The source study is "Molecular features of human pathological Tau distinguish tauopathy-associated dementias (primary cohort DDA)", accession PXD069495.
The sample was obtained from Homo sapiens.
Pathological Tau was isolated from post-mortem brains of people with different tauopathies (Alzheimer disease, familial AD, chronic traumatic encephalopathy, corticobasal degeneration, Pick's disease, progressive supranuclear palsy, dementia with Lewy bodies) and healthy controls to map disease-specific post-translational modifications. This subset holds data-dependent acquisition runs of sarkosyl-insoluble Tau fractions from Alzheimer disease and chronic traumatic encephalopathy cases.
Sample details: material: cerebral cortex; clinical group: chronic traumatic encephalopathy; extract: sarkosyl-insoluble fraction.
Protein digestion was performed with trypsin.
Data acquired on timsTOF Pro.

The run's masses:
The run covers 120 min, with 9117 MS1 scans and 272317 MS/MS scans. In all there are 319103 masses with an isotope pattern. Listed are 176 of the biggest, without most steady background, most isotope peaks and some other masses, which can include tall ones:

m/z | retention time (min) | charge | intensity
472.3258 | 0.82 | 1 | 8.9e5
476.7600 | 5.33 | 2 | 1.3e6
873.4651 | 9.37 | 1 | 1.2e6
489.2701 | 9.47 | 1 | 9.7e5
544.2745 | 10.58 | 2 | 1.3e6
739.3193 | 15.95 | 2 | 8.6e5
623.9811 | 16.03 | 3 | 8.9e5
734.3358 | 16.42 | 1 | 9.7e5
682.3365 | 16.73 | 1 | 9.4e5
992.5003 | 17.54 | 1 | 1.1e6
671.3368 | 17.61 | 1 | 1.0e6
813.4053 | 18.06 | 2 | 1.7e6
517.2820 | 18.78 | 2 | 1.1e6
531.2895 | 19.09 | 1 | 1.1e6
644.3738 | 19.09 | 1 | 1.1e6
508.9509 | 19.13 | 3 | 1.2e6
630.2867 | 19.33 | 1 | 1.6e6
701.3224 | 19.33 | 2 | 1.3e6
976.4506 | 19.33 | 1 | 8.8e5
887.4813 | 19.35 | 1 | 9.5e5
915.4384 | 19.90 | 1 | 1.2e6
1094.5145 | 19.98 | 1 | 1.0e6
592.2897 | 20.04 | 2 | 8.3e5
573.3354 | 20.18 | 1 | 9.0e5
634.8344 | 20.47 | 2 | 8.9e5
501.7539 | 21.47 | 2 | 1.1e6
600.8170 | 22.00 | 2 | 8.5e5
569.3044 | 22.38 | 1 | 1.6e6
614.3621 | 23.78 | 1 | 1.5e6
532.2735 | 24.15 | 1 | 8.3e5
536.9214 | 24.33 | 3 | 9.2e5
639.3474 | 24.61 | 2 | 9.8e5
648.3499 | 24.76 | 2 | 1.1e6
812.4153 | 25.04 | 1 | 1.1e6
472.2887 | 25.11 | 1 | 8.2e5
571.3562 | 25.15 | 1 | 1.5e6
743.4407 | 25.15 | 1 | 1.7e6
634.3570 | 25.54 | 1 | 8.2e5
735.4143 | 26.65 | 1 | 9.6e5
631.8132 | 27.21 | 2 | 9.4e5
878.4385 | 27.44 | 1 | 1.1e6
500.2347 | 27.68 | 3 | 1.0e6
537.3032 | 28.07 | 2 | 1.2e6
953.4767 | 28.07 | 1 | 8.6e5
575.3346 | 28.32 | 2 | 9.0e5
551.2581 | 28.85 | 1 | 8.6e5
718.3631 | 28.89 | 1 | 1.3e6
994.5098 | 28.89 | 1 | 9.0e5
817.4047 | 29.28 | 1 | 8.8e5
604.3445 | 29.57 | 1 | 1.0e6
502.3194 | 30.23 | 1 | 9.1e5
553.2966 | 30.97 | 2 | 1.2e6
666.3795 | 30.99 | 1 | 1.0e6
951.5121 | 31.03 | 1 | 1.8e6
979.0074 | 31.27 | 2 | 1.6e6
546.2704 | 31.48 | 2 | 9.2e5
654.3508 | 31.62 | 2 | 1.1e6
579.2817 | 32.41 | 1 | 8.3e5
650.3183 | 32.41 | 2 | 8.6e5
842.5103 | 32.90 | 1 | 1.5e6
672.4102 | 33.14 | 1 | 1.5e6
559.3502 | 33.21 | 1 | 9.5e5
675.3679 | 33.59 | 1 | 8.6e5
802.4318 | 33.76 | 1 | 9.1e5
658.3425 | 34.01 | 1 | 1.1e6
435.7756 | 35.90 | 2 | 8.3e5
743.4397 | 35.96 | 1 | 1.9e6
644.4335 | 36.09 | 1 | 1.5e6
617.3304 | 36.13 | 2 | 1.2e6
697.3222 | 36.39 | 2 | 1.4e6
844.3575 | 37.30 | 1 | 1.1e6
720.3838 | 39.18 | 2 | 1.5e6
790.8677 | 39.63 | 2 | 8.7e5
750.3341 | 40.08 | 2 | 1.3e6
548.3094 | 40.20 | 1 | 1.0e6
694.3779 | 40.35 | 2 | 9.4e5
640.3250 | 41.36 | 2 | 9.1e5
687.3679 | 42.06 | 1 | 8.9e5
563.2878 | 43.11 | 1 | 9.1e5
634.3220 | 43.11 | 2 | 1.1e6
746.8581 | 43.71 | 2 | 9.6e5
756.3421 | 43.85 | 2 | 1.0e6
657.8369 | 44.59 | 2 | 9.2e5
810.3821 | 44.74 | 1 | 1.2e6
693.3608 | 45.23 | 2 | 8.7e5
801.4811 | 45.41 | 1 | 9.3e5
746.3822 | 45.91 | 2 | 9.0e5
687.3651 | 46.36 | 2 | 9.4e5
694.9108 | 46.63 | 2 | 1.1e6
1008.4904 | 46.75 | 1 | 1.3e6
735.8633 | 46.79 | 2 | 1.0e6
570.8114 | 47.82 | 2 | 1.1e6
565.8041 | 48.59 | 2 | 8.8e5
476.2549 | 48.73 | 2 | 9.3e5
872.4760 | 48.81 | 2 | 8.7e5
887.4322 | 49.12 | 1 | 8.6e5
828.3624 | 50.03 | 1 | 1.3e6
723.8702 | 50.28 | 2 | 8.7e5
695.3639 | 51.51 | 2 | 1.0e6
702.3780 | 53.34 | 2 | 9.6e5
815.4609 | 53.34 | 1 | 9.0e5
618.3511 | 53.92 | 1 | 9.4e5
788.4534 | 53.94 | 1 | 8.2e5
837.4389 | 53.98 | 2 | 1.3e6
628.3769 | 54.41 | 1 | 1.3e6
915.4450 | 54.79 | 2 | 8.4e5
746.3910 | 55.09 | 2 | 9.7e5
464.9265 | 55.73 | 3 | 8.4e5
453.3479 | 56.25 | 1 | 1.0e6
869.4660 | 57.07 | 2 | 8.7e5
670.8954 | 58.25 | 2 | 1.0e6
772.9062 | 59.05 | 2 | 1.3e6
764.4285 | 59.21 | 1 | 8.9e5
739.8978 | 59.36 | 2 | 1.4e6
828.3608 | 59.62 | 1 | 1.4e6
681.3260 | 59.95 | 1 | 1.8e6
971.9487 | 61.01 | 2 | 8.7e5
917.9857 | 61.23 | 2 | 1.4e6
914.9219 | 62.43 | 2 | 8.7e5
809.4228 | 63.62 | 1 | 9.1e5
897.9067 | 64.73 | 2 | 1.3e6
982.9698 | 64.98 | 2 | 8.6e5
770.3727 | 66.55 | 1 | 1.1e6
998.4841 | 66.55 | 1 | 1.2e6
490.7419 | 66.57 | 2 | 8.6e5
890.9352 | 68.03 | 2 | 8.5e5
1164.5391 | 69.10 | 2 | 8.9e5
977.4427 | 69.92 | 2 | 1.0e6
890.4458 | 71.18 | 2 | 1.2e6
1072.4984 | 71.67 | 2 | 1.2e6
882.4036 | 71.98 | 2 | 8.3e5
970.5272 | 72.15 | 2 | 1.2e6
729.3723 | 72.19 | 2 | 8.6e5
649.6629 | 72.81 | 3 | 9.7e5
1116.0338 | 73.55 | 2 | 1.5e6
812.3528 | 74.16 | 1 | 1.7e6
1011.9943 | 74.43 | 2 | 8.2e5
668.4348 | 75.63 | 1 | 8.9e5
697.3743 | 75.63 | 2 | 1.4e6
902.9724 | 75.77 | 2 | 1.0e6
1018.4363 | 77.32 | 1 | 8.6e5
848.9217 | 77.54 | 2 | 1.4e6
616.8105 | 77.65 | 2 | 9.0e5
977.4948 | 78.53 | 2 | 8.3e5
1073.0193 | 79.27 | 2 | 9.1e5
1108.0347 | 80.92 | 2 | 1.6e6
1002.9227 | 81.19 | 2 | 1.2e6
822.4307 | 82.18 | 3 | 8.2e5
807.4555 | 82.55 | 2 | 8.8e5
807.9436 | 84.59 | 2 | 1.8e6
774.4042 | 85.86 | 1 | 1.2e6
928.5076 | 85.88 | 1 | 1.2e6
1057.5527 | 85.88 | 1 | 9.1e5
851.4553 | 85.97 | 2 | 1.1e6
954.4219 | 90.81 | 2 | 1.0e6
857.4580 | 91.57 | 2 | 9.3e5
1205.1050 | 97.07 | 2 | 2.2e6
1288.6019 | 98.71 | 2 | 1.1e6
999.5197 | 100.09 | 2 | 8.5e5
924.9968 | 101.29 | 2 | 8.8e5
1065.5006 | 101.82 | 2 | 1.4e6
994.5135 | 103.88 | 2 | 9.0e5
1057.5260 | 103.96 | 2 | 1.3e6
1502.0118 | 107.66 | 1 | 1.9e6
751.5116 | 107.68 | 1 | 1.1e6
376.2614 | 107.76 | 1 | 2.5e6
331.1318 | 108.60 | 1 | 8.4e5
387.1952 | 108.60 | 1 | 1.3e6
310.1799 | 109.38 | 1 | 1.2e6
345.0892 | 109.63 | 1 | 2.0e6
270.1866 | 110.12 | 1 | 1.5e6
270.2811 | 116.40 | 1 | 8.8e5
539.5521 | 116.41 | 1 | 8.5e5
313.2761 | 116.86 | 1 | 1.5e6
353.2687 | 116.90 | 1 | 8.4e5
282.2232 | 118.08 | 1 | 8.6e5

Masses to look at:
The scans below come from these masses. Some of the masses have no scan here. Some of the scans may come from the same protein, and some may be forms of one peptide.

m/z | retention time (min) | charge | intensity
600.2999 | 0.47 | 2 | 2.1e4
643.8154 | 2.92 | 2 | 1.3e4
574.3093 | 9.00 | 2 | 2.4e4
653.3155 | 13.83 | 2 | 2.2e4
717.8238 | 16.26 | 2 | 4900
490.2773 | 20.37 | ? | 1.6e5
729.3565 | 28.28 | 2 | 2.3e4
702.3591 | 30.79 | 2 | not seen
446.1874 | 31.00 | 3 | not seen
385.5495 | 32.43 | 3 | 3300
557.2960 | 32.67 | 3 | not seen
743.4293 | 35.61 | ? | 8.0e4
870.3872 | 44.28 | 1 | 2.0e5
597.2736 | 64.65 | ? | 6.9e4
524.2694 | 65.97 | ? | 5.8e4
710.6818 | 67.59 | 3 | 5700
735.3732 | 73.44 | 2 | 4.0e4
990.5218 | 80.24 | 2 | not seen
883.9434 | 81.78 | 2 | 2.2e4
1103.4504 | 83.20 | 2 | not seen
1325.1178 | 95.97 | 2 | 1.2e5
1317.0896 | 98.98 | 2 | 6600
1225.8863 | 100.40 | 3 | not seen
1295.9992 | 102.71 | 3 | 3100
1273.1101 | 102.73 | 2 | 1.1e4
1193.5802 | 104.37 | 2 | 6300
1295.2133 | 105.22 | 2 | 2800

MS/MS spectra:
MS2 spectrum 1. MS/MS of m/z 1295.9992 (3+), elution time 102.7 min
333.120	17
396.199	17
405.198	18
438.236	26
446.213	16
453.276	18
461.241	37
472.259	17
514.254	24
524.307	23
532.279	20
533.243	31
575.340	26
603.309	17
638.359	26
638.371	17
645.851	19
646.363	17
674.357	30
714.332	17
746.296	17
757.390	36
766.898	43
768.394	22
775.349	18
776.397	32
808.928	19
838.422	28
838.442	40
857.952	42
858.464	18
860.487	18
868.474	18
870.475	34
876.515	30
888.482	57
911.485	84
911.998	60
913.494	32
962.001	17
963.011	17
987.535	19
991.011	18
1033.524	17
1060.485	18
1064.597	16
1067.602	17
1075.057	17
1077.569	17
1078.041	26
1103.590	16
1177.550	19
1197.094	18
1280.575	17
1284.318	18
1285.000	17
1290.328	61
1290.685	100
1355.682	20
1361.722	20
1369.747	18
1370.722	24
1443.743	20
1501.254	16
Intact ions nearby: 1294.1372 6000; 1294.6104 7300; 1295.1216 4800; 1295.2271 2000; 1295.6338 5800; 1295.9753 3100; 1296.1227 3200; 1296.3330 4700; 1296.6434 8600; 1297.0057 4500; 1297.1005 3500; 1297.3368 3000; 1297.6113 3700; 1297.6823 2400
Interpretation: LGDFGLATIVDGPLYTVC[+71.0371]GTPTYVAPEIIAETGYGLK [fairly confident]
Ion assignments:
- int C[+71.0371]GT, 333.120
- int PTYV, 461.241
- int PEIIA, 524.307
- int PTYVA, 532.279
- b6, 603.309
- y6, 638.359
- y12^2, 645.851
- b7, 674.357
- b8-H2O, 757.390
- y8, 838.422
- a9, 860.487
- b9-H2O, 870.475
- b9, 888.482
- y17^2, 911.485
- y18^2, 962.001
- b10, 987.535
- y10, 1064.597
- parent-NH3^3, 1290.328
- y12, 1290.685
- y25-NH3^2, 1355.682
- y13, 1361.722
- b14, 1369.747

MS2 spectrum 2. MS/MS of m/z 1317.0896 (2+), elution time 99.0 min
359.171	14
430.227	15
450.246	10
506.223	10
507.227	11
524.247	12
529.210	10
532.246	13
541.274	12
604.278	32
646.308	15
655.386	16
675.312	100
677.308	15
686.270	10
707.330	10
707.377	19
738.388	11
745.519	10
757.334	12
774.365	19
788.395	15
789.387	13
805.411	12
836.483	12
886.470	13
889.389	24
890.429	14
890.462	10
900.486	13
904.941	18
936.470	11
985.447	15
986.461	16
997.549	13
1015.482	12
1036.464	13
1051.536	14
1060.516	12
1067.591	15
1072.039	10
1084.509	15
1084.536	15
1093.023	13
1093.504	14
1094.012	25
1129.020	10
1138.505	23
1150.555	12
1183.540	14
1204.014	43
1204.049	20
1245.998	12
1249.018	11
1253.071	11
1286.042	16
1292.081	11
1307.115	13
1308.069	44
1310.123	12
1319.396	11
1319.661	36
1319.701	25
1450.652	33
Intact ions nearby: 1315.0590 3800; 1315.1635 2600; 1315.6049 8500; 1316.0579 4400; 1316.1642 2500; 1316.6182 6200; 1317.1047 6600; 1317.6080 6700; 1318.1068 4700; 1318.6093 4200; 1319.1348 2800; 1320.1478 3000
Interpretation: QVMC[+71.0371]LQDFFGDDDIFIAC[+71.0371]GPEK [confident]
Ion assignments:
- b3, 359.171
- y4, 430.227
- y5, 604.278
- b5, 646.308
- y6, 675.312
- b6-NH3, 757.334
- b6, 774.365
- y7, 788.395
- b7, 889.389
- y17-H2O^2, 985.447
- b8, 1036.464
- y19-H2O^2, 1129.020
- b9, 1183.540
- y21^2, 1253.071
- parent-H2O^2, 1308.069
- y13, 1450.652

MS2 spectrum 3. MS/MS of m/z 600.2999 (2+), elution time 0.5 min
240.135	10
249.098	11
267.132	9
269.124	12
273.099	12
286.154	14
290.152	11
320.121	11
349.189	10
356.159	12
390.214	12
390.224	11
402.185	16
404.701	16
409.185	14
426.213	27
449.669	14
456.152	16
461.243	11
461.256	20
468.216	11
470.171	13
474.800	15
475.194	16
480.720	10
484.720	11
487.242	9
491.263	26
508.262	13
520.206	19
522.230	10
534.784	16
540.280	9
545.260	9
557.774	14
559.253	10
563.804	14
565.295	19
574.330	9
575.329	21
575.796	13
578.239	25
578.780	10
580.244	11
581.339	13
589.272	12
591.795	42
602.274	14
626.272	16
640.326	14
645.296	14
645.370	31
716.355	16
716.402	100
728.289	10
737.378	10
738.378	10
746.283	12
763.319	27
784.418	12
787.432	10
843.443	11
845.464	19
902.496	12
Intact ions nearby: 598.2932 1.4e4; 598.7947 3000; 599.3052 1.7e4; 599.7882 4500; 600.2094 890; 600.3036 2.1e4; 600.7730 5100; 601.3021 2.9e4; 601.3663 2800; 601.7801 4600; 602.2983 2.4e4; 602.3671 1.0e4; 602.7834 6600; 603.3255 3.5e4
Interpretation: MSHQAAIASQR [confident]
Ion assignments:
- y2-NH3, 286.154
- y3, 390.214
- y4, 461.243
- y9^2, 491.263
- y10^2, 534.784
- y5, 574.330
- parent-NH3^2, 591.795
- b6, 626.272
- y6, 645.370
- y7, 716.402

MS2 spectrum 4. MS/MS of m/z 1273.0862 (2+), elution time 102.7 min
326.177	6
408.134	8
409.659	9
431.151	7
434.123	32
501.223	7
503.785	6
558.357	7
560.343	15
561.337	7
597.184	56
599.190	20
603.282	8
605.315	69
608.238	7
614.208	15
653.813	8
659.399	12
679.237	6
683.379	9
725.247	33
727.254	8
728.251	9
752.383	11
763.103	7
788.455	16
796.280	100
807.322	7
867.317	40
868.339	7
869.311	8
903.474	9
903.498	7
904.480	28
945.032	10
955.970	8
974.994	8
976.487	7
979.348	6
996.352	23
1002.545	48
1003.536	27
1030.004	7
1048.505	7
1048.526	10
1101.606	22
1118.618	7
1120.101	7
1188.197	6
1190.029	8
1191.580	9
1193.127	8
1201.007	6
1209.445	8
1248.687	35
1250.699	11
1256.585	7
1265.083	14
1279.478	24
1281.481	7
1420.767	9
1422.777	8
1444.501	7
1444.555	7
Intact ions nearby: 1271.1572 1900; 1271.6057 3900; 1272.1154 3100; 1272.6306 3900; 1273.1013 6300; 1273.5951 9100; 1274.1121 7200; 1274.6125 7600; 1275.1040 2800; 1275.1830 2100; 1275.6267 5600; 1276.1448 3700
Interpretation: [+42.0106]-M[+15.9949]EDYQAAEETAFVVDEVSNIVK [confident]
Ion assignments:
- b3, 434.123
- y5, 560.343
- b4, 597.184
- y6, 659.399
- b5, 725.247
- y7, 788.455
- b6, 796.280
- b7, 867.317
- y8, 903.474
- y18^2, 974.994
- b8-NH3, 979.348
- b8, 996.352
- y9, 1002.545
- y10, 1101.606
- y11, 1248.687
- b11-H2O, 1279.478
- y13, 1420.767
- b12, 1444.555

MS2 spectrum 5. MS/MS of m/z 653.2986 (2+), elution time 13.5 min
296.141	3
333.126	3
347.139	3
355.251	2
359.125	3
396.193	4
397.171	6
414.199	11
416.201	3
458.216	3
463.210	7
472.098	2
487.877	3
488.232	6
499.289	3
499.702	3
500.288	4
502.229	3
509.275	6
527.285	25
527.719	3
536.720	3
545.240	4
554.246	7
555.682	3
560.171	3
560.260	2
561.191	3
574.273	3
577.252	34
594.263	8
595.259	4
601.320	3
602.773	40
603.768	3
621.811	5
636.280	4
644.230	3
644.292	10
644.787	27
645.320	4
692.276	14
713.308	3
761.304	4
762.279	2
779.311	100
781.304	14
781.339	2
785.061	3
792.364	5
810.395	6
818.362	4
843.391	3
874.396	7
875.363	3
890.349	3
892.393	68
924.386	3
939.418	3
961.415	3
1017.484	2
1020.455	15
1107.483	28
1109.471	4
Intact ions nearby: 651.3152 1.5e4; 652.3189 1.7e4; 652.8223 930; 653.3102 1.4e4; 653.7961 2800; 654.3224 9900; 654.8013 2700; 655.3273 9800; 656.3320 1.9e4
Interpretation: TPSQLSDNNC[+71.0371]R [confident]
Ion assignments:
- b4-H2O, 396.193
- b4-NH3, 397.171
- b4, 414.199
- y3, 463.210
- a5, 499.289
- b5-H2O, 509.275
- b5, 527.285
- y9-H2O^2, 545.240
- y9^2, 554.246
- y4, 577.252
- y10-NH3^2, 594.263
- y10^2, 602.773
- parent-H2O^2, 644.292
- parent-NH3^2, 644.787
- y5, 692.276
- y6-H2O, 761.304
- y6-NH3, 762.279
- y6, 779.311
- b8, 843.391
- y7-NH3, 875.363
- y7, 892.393
- b9-H2O, 939.418
- y8, 1020.455
- y9, 1107.483

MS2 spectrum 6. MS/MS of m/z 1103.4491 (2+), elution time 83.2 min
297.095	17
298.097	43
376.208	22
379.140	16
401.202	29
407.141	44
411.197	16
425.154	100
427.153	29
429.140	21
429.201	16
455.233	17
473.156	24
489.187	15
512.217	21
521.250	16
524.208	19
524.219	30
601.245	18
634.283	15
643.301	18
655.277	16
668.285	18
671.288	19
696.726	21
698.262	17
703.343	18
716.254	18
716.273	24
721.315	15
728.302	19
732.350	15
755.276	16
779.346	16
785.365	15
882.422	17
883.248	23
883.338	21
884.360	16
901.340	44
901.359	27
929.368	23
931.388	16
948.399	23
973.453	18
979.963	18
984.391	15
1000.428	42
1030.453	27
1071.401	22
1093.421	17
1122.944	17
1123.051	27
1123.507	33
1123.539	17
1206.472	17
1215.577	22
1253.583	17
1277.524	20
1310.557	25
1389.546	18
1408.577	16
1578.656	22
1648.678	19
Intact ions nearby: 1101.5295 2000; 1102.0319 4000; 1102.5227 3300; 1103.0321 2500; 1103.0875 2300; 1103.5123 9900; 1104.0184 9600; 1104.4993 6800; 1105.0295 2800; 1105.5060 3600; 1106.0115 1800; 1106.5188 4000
Interpretation: unknown

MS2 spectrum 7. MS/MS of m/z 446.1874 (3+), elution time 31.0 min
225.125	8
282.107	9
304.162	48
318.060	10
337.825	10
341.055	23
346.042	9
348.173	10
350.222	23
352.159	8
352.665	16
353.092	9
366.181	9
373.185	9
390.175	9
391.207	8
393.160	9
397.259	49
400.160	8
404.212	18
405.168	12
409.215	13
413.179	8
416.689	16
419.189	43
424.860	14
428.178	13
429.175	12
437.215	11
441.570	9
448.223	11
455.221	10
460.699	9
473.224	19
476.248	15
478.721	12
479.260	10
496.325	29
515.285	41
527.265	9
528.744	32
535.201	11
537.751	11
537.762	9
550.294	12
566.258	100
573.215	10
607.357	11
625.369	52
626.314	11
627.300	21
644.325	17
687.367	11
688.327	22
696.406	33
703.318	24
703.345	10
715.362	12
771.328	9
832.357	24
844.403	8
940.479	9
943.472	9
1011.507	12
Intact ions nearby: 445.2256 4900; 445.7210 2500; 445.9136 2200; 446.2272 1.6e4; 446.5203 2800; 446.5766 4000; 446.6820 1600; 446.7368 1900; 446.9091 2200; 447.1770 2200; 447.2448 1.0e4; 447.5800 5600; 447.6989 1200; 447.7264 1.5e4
Interpretation: DM[+15.9949]ELEHFDER [confident]
Ion assignments:
- y2, 304.162
- y5^2, 352.159
- int HFD, 400.160
- y6^2, 416.689
- y3, 419.189
- y7^2, 473.224
- int LEHF, 527.265
- y8-H2O^2, 528.744
- y8^2, 537.751
- y4, 566.258
- y5, 703.318
- y6, 832.357

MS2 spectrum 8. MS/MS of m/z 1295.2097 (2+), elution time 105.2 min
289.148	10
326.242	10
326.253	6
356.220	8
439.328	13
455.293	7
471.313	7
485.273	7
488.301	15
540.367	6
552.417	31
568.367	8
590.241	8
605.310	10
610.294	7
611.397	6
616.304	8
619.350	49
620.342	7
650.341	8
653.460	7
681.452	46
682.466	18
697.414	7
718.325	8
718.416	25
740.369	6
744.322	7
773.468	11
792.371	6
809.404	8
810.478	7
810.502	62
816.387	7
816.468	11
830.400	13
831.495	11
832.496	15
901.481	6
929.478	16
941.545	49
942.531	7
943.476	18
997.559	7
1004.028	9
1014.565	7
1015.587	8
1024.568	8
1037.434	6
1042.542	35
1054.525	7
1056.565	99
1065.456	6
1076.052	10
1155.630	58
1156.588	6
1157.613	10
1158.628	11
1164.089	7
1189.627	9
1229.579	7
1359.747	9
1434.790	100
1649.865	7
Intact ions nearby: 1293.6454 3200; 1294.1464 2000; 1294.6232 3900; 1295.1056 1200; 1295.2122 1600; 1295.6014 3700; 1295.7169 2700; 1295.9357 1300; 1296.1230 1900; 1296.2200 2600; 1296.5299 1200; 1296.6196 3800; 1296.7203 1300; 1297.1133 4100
Interpretation: IVLLIEEMDVPTELYLVMELVK [confident]
Ion assignments:
- b3, 326.242
- int LIE, 356.220
- b4, 439.328
- y4, 488.301
- b5, 552.417
- y5, 619.350
- a6, 653.460
- b6, 681.452
- y6, 718.416
- b7, 810.502
- y7, 831.495
- b8, 941.545
- b9, 1056.565
- y18^2, 1076.052
- b10, 1155.630
- y12, 1434.790

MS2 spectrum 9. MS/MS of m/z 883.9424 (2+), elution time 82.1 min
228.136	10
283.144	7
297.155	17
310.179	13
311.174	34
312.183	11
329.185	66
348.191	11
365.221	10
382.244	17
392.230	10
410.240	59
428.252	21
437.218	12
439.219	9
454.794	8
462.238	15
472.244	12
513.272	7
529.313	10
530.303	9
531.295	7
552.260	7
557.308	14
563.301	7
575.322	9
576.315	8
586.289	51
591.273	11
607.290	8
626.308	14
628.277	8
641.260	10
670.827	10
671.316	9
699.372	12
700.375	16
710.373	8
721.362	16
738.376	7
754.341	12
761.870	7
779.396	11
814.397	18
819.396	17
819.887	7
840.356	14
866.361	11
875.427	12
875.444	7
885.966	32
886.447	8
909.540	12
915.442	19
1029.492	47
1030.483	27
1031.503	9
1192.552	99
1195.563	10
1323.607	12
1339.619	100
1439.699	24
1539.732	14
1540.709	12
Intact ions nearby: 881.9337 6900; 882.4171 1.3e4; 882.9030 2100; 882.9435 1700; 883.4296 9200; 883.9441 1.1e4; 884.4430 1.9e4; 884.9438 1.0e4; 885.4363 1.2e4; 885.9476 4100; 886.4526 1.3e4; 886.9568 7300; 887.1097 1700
Interpretation: unidentified

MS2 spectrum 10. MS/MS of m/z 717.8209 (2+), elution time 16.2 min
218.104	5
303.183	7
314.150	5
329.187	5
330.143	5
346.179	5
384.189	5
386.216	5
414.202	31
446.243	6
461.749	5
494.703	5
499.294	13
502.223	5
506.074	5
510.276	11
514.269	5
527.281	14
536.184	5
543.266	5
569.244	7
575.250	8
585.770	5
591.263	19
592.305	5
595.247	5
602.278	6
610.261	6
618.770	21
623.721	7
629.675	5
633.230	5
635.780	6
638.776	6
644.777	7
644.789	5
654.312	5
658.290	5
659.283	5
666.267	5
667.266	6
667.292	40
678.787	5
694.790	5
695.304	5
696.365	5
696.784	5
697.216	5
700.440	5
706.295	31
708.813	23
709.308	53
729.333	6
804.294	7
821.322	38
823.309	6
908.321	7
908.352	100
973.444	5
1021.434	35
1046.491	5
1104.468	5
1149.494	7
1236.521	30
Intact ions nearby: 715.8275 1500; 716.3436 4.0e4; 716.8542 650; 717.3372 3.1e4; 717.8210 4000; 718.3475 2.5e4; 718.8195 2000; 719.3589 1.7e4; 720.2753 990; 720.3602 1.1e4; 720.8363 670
Compared with scan 5, this peptide measures about 129.04 Da heavier. Recurring here: that scan's b4 and b5. Shifted by that mass: scan 5's y4 to 706.295 (y5 here), y5 to 821.322 (y6 here), y6 to 908.352 (y7 here), y7 to 1021.434 (y8 here), y8 to 1149.494 (y9 here).
Interpretation: TPSQLSDN[+0.9840]NC[+71.0371]RQ [confident]
Ion assignments:
- y2, 303.183
- b4, 414.202
- y8-H2O^2, 502.223
- b5, 527.281
- y9^2, 575.250
- y4, 591.263
- y10-NH3^2, 610.261
- y10^2, 618.770
- b11-H2O^2, 635.780
- b11^2, 644.777
- y11-H2O^2, 658.290
- y11^2, 667.292
- y5, 706.295
- parent-H2O^2, 708.813
- parent-NH3^2, 709.308
- b7, 729.333
- y6-NH3, 804.294
- y6, 821.322
- y7, 908.352
- y8, 1021.434
- y9, 1149.494
- y10, 1236.521

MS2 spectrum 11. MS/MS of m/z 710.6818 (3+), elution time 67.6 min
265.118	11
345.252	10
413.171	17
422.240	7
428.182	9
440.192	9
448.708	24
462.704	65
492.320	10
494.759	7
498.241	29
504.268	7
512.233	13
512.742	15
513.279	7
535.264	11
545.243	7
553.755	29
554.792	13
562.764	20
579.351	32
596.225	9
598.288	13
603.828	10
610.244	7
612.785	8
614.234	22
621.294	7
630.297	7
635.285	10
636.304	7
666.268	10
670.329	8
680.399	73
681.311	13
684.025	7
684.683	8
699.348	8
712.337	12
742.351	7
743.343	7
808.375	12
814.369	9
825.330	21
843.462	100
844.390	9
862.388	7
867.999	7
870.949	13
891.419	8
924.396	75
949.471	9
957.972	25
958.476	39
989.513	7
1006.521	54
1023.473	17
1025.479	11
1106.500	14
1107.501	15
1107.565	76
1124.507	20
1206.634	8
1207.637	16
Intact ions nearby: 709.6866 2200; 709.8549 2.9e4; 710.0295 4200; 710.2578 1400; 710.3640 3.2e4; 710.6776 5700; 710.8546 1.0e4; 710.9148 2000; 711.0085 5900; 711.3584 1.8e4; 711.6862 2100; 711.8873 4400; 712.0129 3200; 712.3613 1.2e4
Interpretation: none found

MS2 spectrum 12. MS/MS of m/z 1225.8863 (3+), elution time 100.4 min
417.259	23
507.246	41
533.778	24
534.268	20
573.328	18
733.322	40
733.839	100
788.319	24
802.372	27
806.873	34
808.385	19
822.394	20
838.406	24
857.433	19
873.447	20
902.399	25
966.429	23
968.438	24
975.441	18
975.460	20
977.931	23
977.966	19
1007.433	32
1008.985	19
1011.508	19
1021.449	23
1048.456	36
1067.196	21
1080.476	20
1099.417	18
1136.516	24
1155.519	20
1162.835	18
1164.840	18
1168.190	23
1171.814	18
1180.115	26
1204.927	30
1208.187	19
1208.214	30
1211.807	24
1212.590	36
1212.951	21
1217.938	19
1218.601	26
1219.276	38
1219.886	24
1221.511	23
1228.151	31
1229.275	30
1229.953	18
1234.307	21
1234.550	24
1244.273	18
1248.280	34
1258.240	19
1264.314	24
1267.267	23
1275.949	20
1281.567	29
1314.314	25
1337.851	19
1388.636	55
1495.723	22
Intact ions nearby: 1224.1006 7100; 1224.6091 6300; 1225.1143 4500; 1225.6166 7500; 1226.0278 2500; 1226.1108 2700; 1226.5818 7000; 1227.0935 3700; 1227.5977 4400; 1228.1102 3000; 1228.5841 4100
Interpretation: GSGDDQEVLFDQILM[+15.9949]GQVDFPSPYWDNVSDSAK [fairly confident]
Ion assignments:
- y5, 507.246
- y13^2, 733.322
- b8, 788.319
- y14^2, 806.873
- y17^2, 977.931
- y9, 1021.449
- b10, 1048.456
- y20^2, 1136.516
- parent-H2O^3, 1219.886
- y11, 1281.567

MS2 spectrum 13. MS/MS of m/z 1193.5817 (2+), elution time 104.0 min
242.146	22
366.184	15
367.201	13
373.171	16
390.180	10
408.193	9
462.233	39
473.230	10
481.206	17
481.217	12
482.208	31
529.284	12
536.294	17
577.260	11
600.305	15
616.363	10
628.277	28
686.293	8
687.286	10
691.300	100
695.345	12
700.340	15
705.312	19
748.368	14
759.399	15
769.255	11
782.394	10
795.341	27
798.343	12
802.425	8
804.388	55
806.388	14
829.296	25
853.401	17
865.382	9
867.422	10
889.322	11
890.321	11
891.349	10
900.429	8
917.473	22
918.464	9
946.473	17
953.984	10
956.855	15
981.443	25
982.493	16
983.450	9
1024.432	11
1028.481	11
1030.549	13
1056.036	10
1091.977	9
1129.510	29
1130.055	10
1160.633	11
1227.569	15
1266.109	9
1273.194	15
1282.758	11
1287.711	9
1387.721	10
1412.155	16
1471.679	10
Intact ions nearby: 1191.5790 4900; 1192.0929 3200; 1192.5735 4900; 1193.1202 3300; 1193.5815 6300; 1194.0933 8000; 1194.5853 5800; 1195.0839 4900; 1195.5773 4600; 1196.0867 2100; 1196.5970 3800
Interpretation: [+42.0106]-SFFGFGQSVEVEILLNDAESR [confident]
Ion assignments:
- int GFGQ, 390.180
- y4, 462.233
- b4, 481.206
- y5, 577.260
- b5, 628.277
- y6, 691.300
- b7-H2O, 795.341
- y7, 804.388
- y8, 917.473
- b9-H2O, 981.443
- y9, 1030.549
- b11, 1227.569
- y12, 1387.721

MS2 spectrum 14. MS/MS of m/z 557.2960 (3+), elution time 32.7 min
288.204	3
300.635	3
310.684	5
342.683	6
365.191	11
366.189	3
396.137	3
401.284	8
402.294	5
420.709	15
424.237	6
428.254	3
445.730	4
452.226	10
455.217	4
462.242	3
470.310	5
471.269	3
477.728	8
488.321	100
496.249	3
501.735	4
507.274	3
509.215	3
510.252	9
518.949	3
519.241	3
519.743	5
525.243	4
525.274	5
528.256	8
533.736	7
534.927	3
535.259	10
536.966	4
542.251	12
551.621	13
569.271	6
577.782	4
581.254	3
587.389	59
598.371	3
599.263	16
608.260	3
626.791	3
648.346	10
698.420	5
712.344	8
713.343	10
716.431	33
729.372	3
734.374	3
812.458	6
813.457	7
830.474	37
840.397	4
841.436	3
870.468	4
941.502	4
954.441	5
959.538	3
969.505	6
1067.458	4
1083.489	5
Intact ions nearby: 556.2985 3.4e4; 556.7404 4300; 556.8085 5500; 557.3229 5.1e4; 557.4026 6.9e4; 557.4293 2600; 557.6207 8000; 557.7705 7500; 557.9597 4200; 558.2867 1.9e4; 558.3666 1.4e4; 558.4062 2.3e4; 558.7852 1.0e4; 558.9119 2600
Interpretation: GKEHM[+15.9949]IQNEVSILR [confident]
Ion assignments:
- y2, 288.204
- y3, 401.284
- b7^2, 420.709
- b4, 452.226
- y4-H2O, 470.310
- b8^2, 477.728
- y4, 488.321
- b9-NH3^2, 533.736
- b5-CH4SO, 535.259
- b9^2, 542.251
- parent-NH3^3, 551.621
- b5-H2O, 581.254
- y5, 587.389
- b5, 599.263
- b11-NH3^2, 626.791
- b6-CH4SO, 648.346
- y6-H2O, 698.420
- b6, 712.344
- y6, 716.431
- y12-NH3^2, 734.374
- y7-H2O, 812.458
- y7-NH3, 813.457
- y7, 830.474
- b7, 840.397
- y8-NH3, 941.502
- b8, 954.441
- b9, 1083.489

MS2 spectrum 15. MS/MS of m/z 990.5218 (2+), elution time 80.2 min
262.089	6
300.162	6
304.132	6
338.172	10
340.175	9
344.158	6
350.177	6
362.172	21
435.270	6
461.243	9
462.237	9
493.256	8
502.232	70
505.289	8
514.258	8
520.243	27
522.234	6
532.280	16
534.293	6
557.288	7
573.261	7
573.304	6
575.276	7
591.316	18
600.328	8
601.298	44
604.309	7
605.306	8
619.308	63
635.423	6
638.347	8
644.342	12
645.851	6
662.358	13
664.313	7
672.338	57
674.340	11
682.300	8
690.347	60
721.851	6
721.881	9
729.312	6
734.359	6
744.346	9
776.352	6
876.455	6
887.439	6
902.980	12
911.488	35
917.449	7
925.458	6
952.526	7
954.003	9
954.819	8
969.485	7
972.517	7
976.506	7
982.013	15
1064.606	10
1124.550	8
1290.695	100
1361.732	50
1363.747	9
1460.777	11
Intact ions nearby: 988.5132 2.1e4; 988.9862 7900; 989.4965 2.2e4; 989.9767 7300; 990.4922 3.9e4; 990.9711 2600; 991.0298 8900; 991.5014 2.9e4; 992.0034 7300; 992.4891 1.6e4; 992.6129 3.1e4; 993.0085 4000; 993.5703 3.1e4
Against scan 1, the neutral mass is about 1905.95 Da lighter. Recurring here: scan 1's y6, y10, y12, y12^2, y13 and y17^2.
Interpretation: GTPTYVAPEIIAETGYGLK [fairly confident]
Ion assignments:
- int PTY-H2O, 344.158
- int PTY, 362.172
- int PTYV, 461.243
- b5-H2O, 502.232
- b5, 520.243
- int PTYVA, 532.280
- a6, 591.316
- b6-H2O, 601.298
- b6, 619.308
- y6, 638.347
- y12^2, 645.851
- b7-H2O, 672.338
- b7, 690.347
- y17-NH3^2, 902.980
- y17^2, 911.488
- parent-NH3^2, 982.013
- y10, 1064.606
- y12, 1290.695
- y13, 1361.732

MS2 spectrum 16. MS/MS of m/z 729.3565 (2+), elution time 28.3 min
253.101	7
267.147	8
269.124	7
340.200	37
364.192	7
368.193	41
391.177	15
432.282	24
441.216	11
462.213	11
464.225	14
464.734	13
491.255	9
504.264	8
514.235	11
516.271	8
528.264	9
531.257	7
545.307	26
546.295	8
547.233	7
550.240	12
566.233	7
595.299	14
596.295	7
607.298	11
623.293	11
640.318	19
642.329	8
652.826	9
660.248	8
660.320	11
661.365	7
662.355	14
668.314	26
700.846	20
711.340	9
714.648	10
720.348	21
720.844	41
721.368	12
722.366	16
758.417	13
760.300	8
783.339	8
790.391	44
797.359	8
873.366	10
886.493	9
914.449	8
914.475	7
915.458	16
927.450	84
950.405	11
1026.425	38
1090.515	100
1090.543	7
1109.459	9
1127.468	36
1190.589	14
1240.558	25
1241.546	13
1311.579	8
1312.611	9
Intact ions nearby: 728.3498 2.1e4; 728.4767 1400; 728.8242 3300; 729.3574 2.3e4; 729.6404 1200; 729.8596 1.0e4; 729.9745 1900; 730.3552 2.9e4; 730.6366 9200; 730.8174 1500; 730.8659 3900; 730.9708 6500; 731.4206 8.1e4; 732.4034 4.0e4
Interpretation: GPNVYHENDTIAK [confident]
Ion assignments:
- b3, 269.124
- a4, 340.200
- b4, 368.193
- y4, 432.282
- y8^2, 464.225
- b5-NH3, 514.235
- b5, 531.257
- y10^2, 595.299
- a6, 640.318
- b6, 668.314
- y12^2, 700.846
- parent-H2O^2, 720.348
- parent-NH3^2, 720.844
- y7, 790.391
- b7, 797.359
- y8, 927.450
- b9, 1026.425
- y9, 1090.515
- b10-H2O, 1109.459
- b10, 1127.468
- b11, 1240.558
- b12, 1311.579

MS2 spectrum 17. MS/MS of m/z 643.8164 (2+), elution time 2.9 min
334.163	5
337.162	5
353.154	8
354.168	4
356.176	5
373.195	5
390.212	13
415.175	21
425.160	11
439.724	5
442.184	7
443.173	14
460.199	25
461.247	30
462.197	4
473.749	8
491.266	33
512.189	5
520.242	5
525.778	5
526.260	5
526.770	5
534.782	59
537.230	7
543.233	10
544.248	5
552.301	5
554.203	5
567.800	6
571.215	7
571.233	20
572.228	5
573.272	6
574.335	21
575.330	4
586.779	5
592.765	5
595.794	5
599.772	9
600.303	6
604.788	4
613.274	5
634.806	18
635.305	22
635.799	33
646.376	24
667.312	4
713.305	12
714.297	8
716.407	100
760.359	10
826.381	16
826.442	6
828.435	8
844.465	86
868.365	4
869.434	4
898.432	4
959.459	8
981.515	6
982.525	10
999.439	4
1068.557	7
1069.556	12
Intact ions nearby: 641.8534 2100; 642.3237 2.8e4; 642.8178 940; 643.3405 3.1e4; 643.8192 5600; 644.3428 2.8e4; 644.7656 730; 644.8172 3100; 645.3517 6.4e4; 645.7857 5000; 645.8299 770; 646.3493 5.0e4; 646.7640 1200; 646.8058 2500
Compared with scan 3, the neutral mass is about 87.03 Da heavier. Recurring here: that scan's y3, y4, y5, y7, y9^2 and y10^2. Shifted by that mass: scan 3's b6 to 713.305 (b7 here).
Interpretation: SMSHQAAIASQR [confident]
Ion assignments:
- int HQA, 337.162
- y3, 390.212
- a4, 415.175
- b4-H2O, 425.160
- b4, 443.173
- y4, 461.247
- y9^2, 491.266
- y10-H2O^2, 525.778
- y10^2, 534.782
- a5, 543.233
- b5-NH3, 554.203
- b5, 571.233
- y5, 574.335
- y11^2, 600.303
- parent-H2O^2, 634.806
- parent-NH3^2, 635.305
- b7, 713.305
- y7, 716.407
- b8, 826.381
- y8, 844.465
- y9, 981.515
- y10, 1068.557

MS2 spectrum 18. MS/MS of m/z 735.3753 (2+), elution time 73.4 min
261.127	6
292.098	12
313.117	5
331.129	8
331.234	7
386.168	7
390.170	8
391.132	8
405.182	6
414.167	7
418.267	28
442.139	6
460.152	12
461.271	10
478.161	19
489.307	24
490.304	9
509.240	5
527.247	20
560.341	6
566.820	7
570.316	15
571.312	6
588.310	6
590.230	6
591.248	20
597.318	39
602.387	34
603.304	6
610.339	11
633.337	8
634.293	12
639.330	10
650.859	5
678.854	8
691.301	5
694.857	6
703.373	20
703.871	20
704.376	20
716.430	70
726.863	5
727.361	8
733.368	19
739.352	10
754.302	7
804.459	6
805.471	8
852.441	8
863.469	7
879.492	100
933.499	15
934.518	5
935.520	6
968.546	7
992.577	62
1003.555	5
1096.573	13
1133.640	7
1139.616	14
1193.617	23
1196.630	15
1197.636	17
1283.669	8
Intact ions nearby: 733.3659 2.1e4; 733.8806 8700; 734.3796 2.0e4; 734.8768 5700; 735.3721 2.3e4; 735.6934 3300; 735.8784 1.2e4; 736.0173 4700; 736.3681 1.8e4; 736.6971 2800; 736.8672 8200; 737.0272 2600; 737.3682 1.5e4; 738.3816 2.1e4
Interpretation: DASGM[+15.9949]LYNLASAIK [confident]
Ion assignments:
- int M[+15.9949]L, 261.127
- int SGM[+15.9949], 292.098
- b4-H2O, 313.117
- b4, 331.129
- y3, 331.234
- int SGM[+15.9949]L, 405.182
- y4, 418.267
- b5-H2O, 460.152
- b5, 478.161
- y5, 489.307
- b6-CH4SO, 527.247
- y10^2, 570.316
- b6, 591.248
- y6, 602.387
- y12-H2O^2, 633.337
- parent-CH4SO^2, 703.373
- parent-CH4SO^2 isotope, 703.871
- parent-CH4SO^2 2nd isotope, 704.376
- y7, 716.430
- parent-NH3^2, 726.863
- parent-NH3^2 isotope, 727.361
- b7, 754.302
- y8, 879.492
- y9, 992.577
- y10, 1139.616
- y11, 1196.630
- y11 isotope, 1197.636
- y12, 1283.669
Probably co-isolated: IYPYEMLVVTNK [z=2] - y4 461.271, y5 560.341, y9 1096.573, y10 1193.617

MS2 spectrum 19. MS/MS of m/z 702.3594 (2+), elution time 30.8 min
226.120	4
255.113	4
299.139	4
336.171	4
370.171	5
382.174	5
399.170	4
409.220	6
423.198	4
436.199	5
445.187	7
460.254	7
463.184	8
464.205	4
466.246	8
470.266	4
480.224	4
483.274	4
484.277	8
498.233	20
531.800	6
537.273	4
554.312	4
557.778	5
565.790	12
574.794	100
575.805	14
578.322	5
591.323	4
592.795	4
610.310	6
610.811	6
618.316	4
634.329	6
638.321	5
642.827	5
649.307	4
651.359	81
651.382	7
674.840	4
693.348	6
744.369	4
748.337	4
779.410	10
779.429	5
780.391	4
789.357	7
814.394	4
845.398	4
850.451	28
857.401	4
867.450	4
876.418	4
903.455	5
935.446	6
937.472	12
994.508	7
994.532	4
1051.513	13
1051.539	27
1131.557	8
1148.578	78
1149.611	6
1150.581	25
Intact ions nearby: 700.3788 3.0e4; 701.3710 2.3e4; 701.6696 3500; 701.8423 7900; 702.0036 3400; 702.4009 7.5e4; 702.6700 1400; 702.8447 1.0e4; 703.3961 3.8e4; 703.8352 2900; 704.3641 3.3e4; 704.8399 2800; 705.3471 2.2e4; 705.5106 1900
Interpretation: [+42.0106]-AAAPGGSAQPAGPGPR [confident]
Ion assignments:
- int QP, 226.120
- int PGGSA, 370.171
- y4-NH3, 409.220
- y5-NH3, 466.246
- y5, 483.274
- int PGGSAQ, 498.233
- y6-NH3, 537.273
- y6, 554.312
- y13-H2O^2, 565.790
- y13^2, 574.794
- y14^2, 610.310
- y14^2 isotope, 610.811
- y7-NH3, 634.329
- y7, 651.359
- parent-H2O^2, 693.348
- y8, 779.410
- y9, 850.451
- y10, 937.472
- y11, 994.508
- y12, 1051.539
- y13-NH3, 1131.557
- y13, 1148.578

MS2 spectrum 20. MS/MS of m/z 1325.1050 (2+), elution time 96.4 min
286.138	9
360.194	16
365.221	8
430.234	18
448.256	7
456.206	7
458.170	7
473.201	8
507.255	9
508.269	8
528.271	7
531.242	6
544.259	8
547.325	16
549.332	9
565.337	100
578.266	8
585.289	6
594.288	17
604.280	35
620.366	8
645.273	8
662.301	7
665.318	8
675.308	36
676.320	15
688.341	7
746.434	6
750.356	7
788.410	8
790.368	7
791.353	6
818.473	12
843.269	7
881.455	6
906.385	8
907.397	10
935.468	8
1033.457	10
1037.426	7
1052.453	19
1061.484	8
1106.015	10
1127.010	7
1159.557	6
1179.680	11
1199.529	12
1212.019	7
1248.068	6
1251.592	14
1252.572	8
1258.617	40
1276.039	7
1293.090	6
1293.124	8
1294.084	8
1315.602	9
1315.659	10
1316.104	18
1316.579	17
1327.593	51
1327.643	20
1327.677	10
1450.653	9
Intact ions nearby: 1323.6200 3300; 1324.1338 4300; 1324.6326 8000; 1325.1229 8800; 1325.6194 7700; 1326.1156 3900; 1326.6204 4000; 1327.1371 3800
Relative to scan 2, this peptide measures about 16.03 Da heavier. Shared peaks include scan 2's y4, y5, y6, y7 and y13.
Interpretation: QVM[+15.9949]C[+71.0371]LQDFFGDDDIFIAC[+71.0371]GPEK [fairly confident]
Ion assignments:
- y4, 430.234
- int C[+71.0371]GPE, 458.170
- y5, 604.280
- b5-NH3, 645.273
- b5, 662.301
- y6, 675.308
- y7, 788.410
- b6, 790.368
- y8, 935.468
- b8, 1052.453
- b9, 1199.529
- parent-CH4SO^2, 1293.090
- parent-H2O^2, 1316.104
- parent-NH3^2, 1316.579
- y13, 1450.653
Probably co-isolated: GVEIEGPLSTETNWDIAHM[+15.9949]ISGFE [z=2] - b3 286.138, b5 528.271, b6 585.289, y8 907.397, b13 1327.643

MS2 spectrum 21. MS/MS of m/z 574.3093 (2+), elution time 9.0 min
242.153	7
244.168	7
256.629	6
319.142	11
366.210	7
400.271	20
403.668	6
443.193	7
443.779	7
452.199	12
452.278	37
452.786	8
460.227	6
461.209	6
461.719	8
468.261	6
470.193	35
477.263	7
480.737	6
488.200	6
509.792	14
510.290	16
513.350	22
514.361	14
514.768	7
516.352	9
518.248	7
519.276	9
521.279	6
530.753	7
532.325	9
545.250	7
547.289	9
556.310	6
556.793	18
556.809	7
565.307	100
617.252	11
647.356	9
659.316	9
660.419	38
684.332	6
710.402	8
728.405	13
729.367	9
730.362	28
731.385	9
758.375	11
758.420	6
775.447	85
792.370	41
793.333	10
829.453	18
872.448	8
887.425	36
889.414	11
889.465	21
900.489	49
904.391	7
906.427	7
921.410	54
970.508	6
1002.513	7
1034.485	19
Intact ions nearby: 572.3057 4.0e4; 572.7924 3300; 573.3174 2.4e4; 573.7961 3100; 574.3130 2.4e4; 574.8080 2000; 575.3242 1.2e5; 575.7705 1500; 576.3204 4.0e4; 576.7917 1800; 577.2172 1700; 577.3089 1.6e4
Interpretation: EN[+0.9840]KDFIRPK [confident]
Ion assignments:
- y2, 244.168
- y3, 400.271
- y7^2, 452.278
- b4-H2O, 470.193
- b4, 488.200
- y8^2, 509.792
- y8^2 isotope, 510.290
- y4, 513.350
- parent-H2O^2, 565.307
- b5-H2O, 617.252
- y5, 660.419
- y6-NH3, 758.420
- y6, 775.447
- b7-NH3, 887.425

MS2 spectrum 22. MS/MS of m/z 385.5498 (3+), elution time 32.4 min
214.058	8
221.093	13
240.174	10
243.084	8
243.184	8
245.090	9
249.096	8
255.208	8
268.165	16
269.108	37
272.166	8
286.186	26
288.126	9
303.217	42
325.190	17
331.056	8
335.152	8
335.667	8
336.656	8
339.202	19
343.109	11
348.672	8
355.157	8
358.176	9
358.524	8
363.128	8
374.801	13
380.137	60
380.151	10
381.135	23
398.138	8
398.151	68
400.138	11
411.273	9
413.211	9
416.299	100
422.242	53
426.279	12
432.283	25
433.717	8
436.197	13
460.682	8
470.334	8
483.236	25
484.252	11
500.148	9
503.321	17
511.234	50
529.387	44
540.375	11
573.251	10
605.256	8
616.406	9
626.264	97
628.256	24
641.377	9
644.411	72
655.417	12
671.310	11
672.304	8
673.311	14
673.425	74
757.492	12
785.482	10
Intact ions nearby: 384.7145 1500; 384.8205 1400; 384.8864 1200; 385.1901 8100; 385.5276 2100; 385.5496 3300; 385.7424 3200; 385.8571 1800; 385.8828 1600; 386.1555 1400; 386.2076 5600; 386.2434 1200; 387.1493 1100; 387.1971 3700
Interpretation: HMEIDIIKR [confident]
Ion assignments:
- b2, 269.108
- y2-NH3, 286.186
- y2, 303.217
- b3-H2O, 380.137
- b3, 398.151
- y3, 416.299
- b4, 511.234
- y4, 529.387
- b5, 626.264
- y5, 644.411
- y6, 757.492

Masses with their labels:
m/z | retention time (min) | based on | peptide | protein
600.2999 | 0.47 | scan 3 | MSHQAAIASQR | VPS26B
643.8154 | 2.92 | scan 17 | SMSHQAAIASQR | VPS26B
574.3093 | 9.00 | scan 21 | EN[+0.9840]KDFIRPK | DCLK1
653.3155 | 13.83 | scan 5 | TPSQLSDNNC[+71.0371]R | VPS26B
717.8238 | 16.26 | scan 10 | TPSQLSDN[+0.9840]NC[+71.0371]RQ | VPS26B
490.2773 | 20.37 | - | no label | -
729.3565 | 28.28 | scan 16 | GPNVYHENDTIAK | VPS26B
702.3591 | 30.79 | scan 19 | [+42.0106]-AAAPGGSAQPAGPGPR | CELF6
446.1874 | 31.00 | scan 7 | DM[+15.9949]ELEHFDER | DCLK1
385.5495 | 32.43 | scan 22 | HMEIDIIKR | VPS26B
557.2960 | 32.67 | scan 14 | GKEHM[+15.9949]IQNEVSILR | DCLK1
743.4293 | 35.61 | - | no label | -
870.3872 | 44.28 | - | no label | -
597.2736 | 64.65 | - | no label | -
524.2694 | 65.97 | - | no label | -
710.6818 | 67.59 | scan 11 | no label | -
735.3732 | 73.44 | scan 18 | DASGM[+15.9949]LYNLASAIK | DCLK1
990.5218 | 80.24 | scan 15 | GTPTYVAPEIIAETGYGLK | DCLK1 (or a close relative)
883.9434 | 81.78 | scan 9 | no label | -
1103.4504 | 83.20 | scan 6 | no label | -
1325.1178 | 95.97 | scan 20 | QVM[+15.9949]C[+71.0371]LQDFFGDDDIFIAC[+71.0371]GPEK | DCLK1
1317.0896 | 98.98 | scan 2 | QVMC[+71.0371]LQDFFGDDDIFIAC[+71.0371]GPEK | DCLK1
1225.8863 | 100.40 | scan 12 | GSGDDQEVLFDQILM[+15.9949]GQVDFPSPYWDNVSDSAK | DCLK1
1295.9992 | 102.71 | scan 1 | LGDFGLATIVDGPLYTVC[+71.0371]GTPTYVAPEIIAETGYGLK | DCLK1
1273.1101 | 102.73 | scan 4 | [+42.0106]-M[+15.9949]EDYQAAEETAFVVDEVSNIVK | DYNLT1
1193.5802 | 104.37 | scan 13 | [+42.0106]-SFFGFGQSVEVEILLNDAESR | VPS26B
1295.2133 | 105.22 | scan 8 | IVLLIEEMDVPTELYLVMELVK | DCLK1

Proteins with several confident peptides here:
- Scans 1, 2, 7, 8, 12, 14, 15, 18, 20 and 21: 9 peptides of Serine/threonine-protein kinase DCLK1 (DCLK1, O15075). These scans cover residues 6-15, 178-186, 241-262, 428-441, 448-469, 487-500, 531-567 and 589-621 of its 740 residues. 1 of the peptides could also come from a close relative.
- Scans 3, 5, 10, 13, 16, 17 and 22: 7 peptides of Vacuolar protein sorting-associated protein 26B (VPS26B, Q4G0F5). These scans cover residues 2-22, 204-212, 218-230, 302-313 and 325-336 of its 336 residues.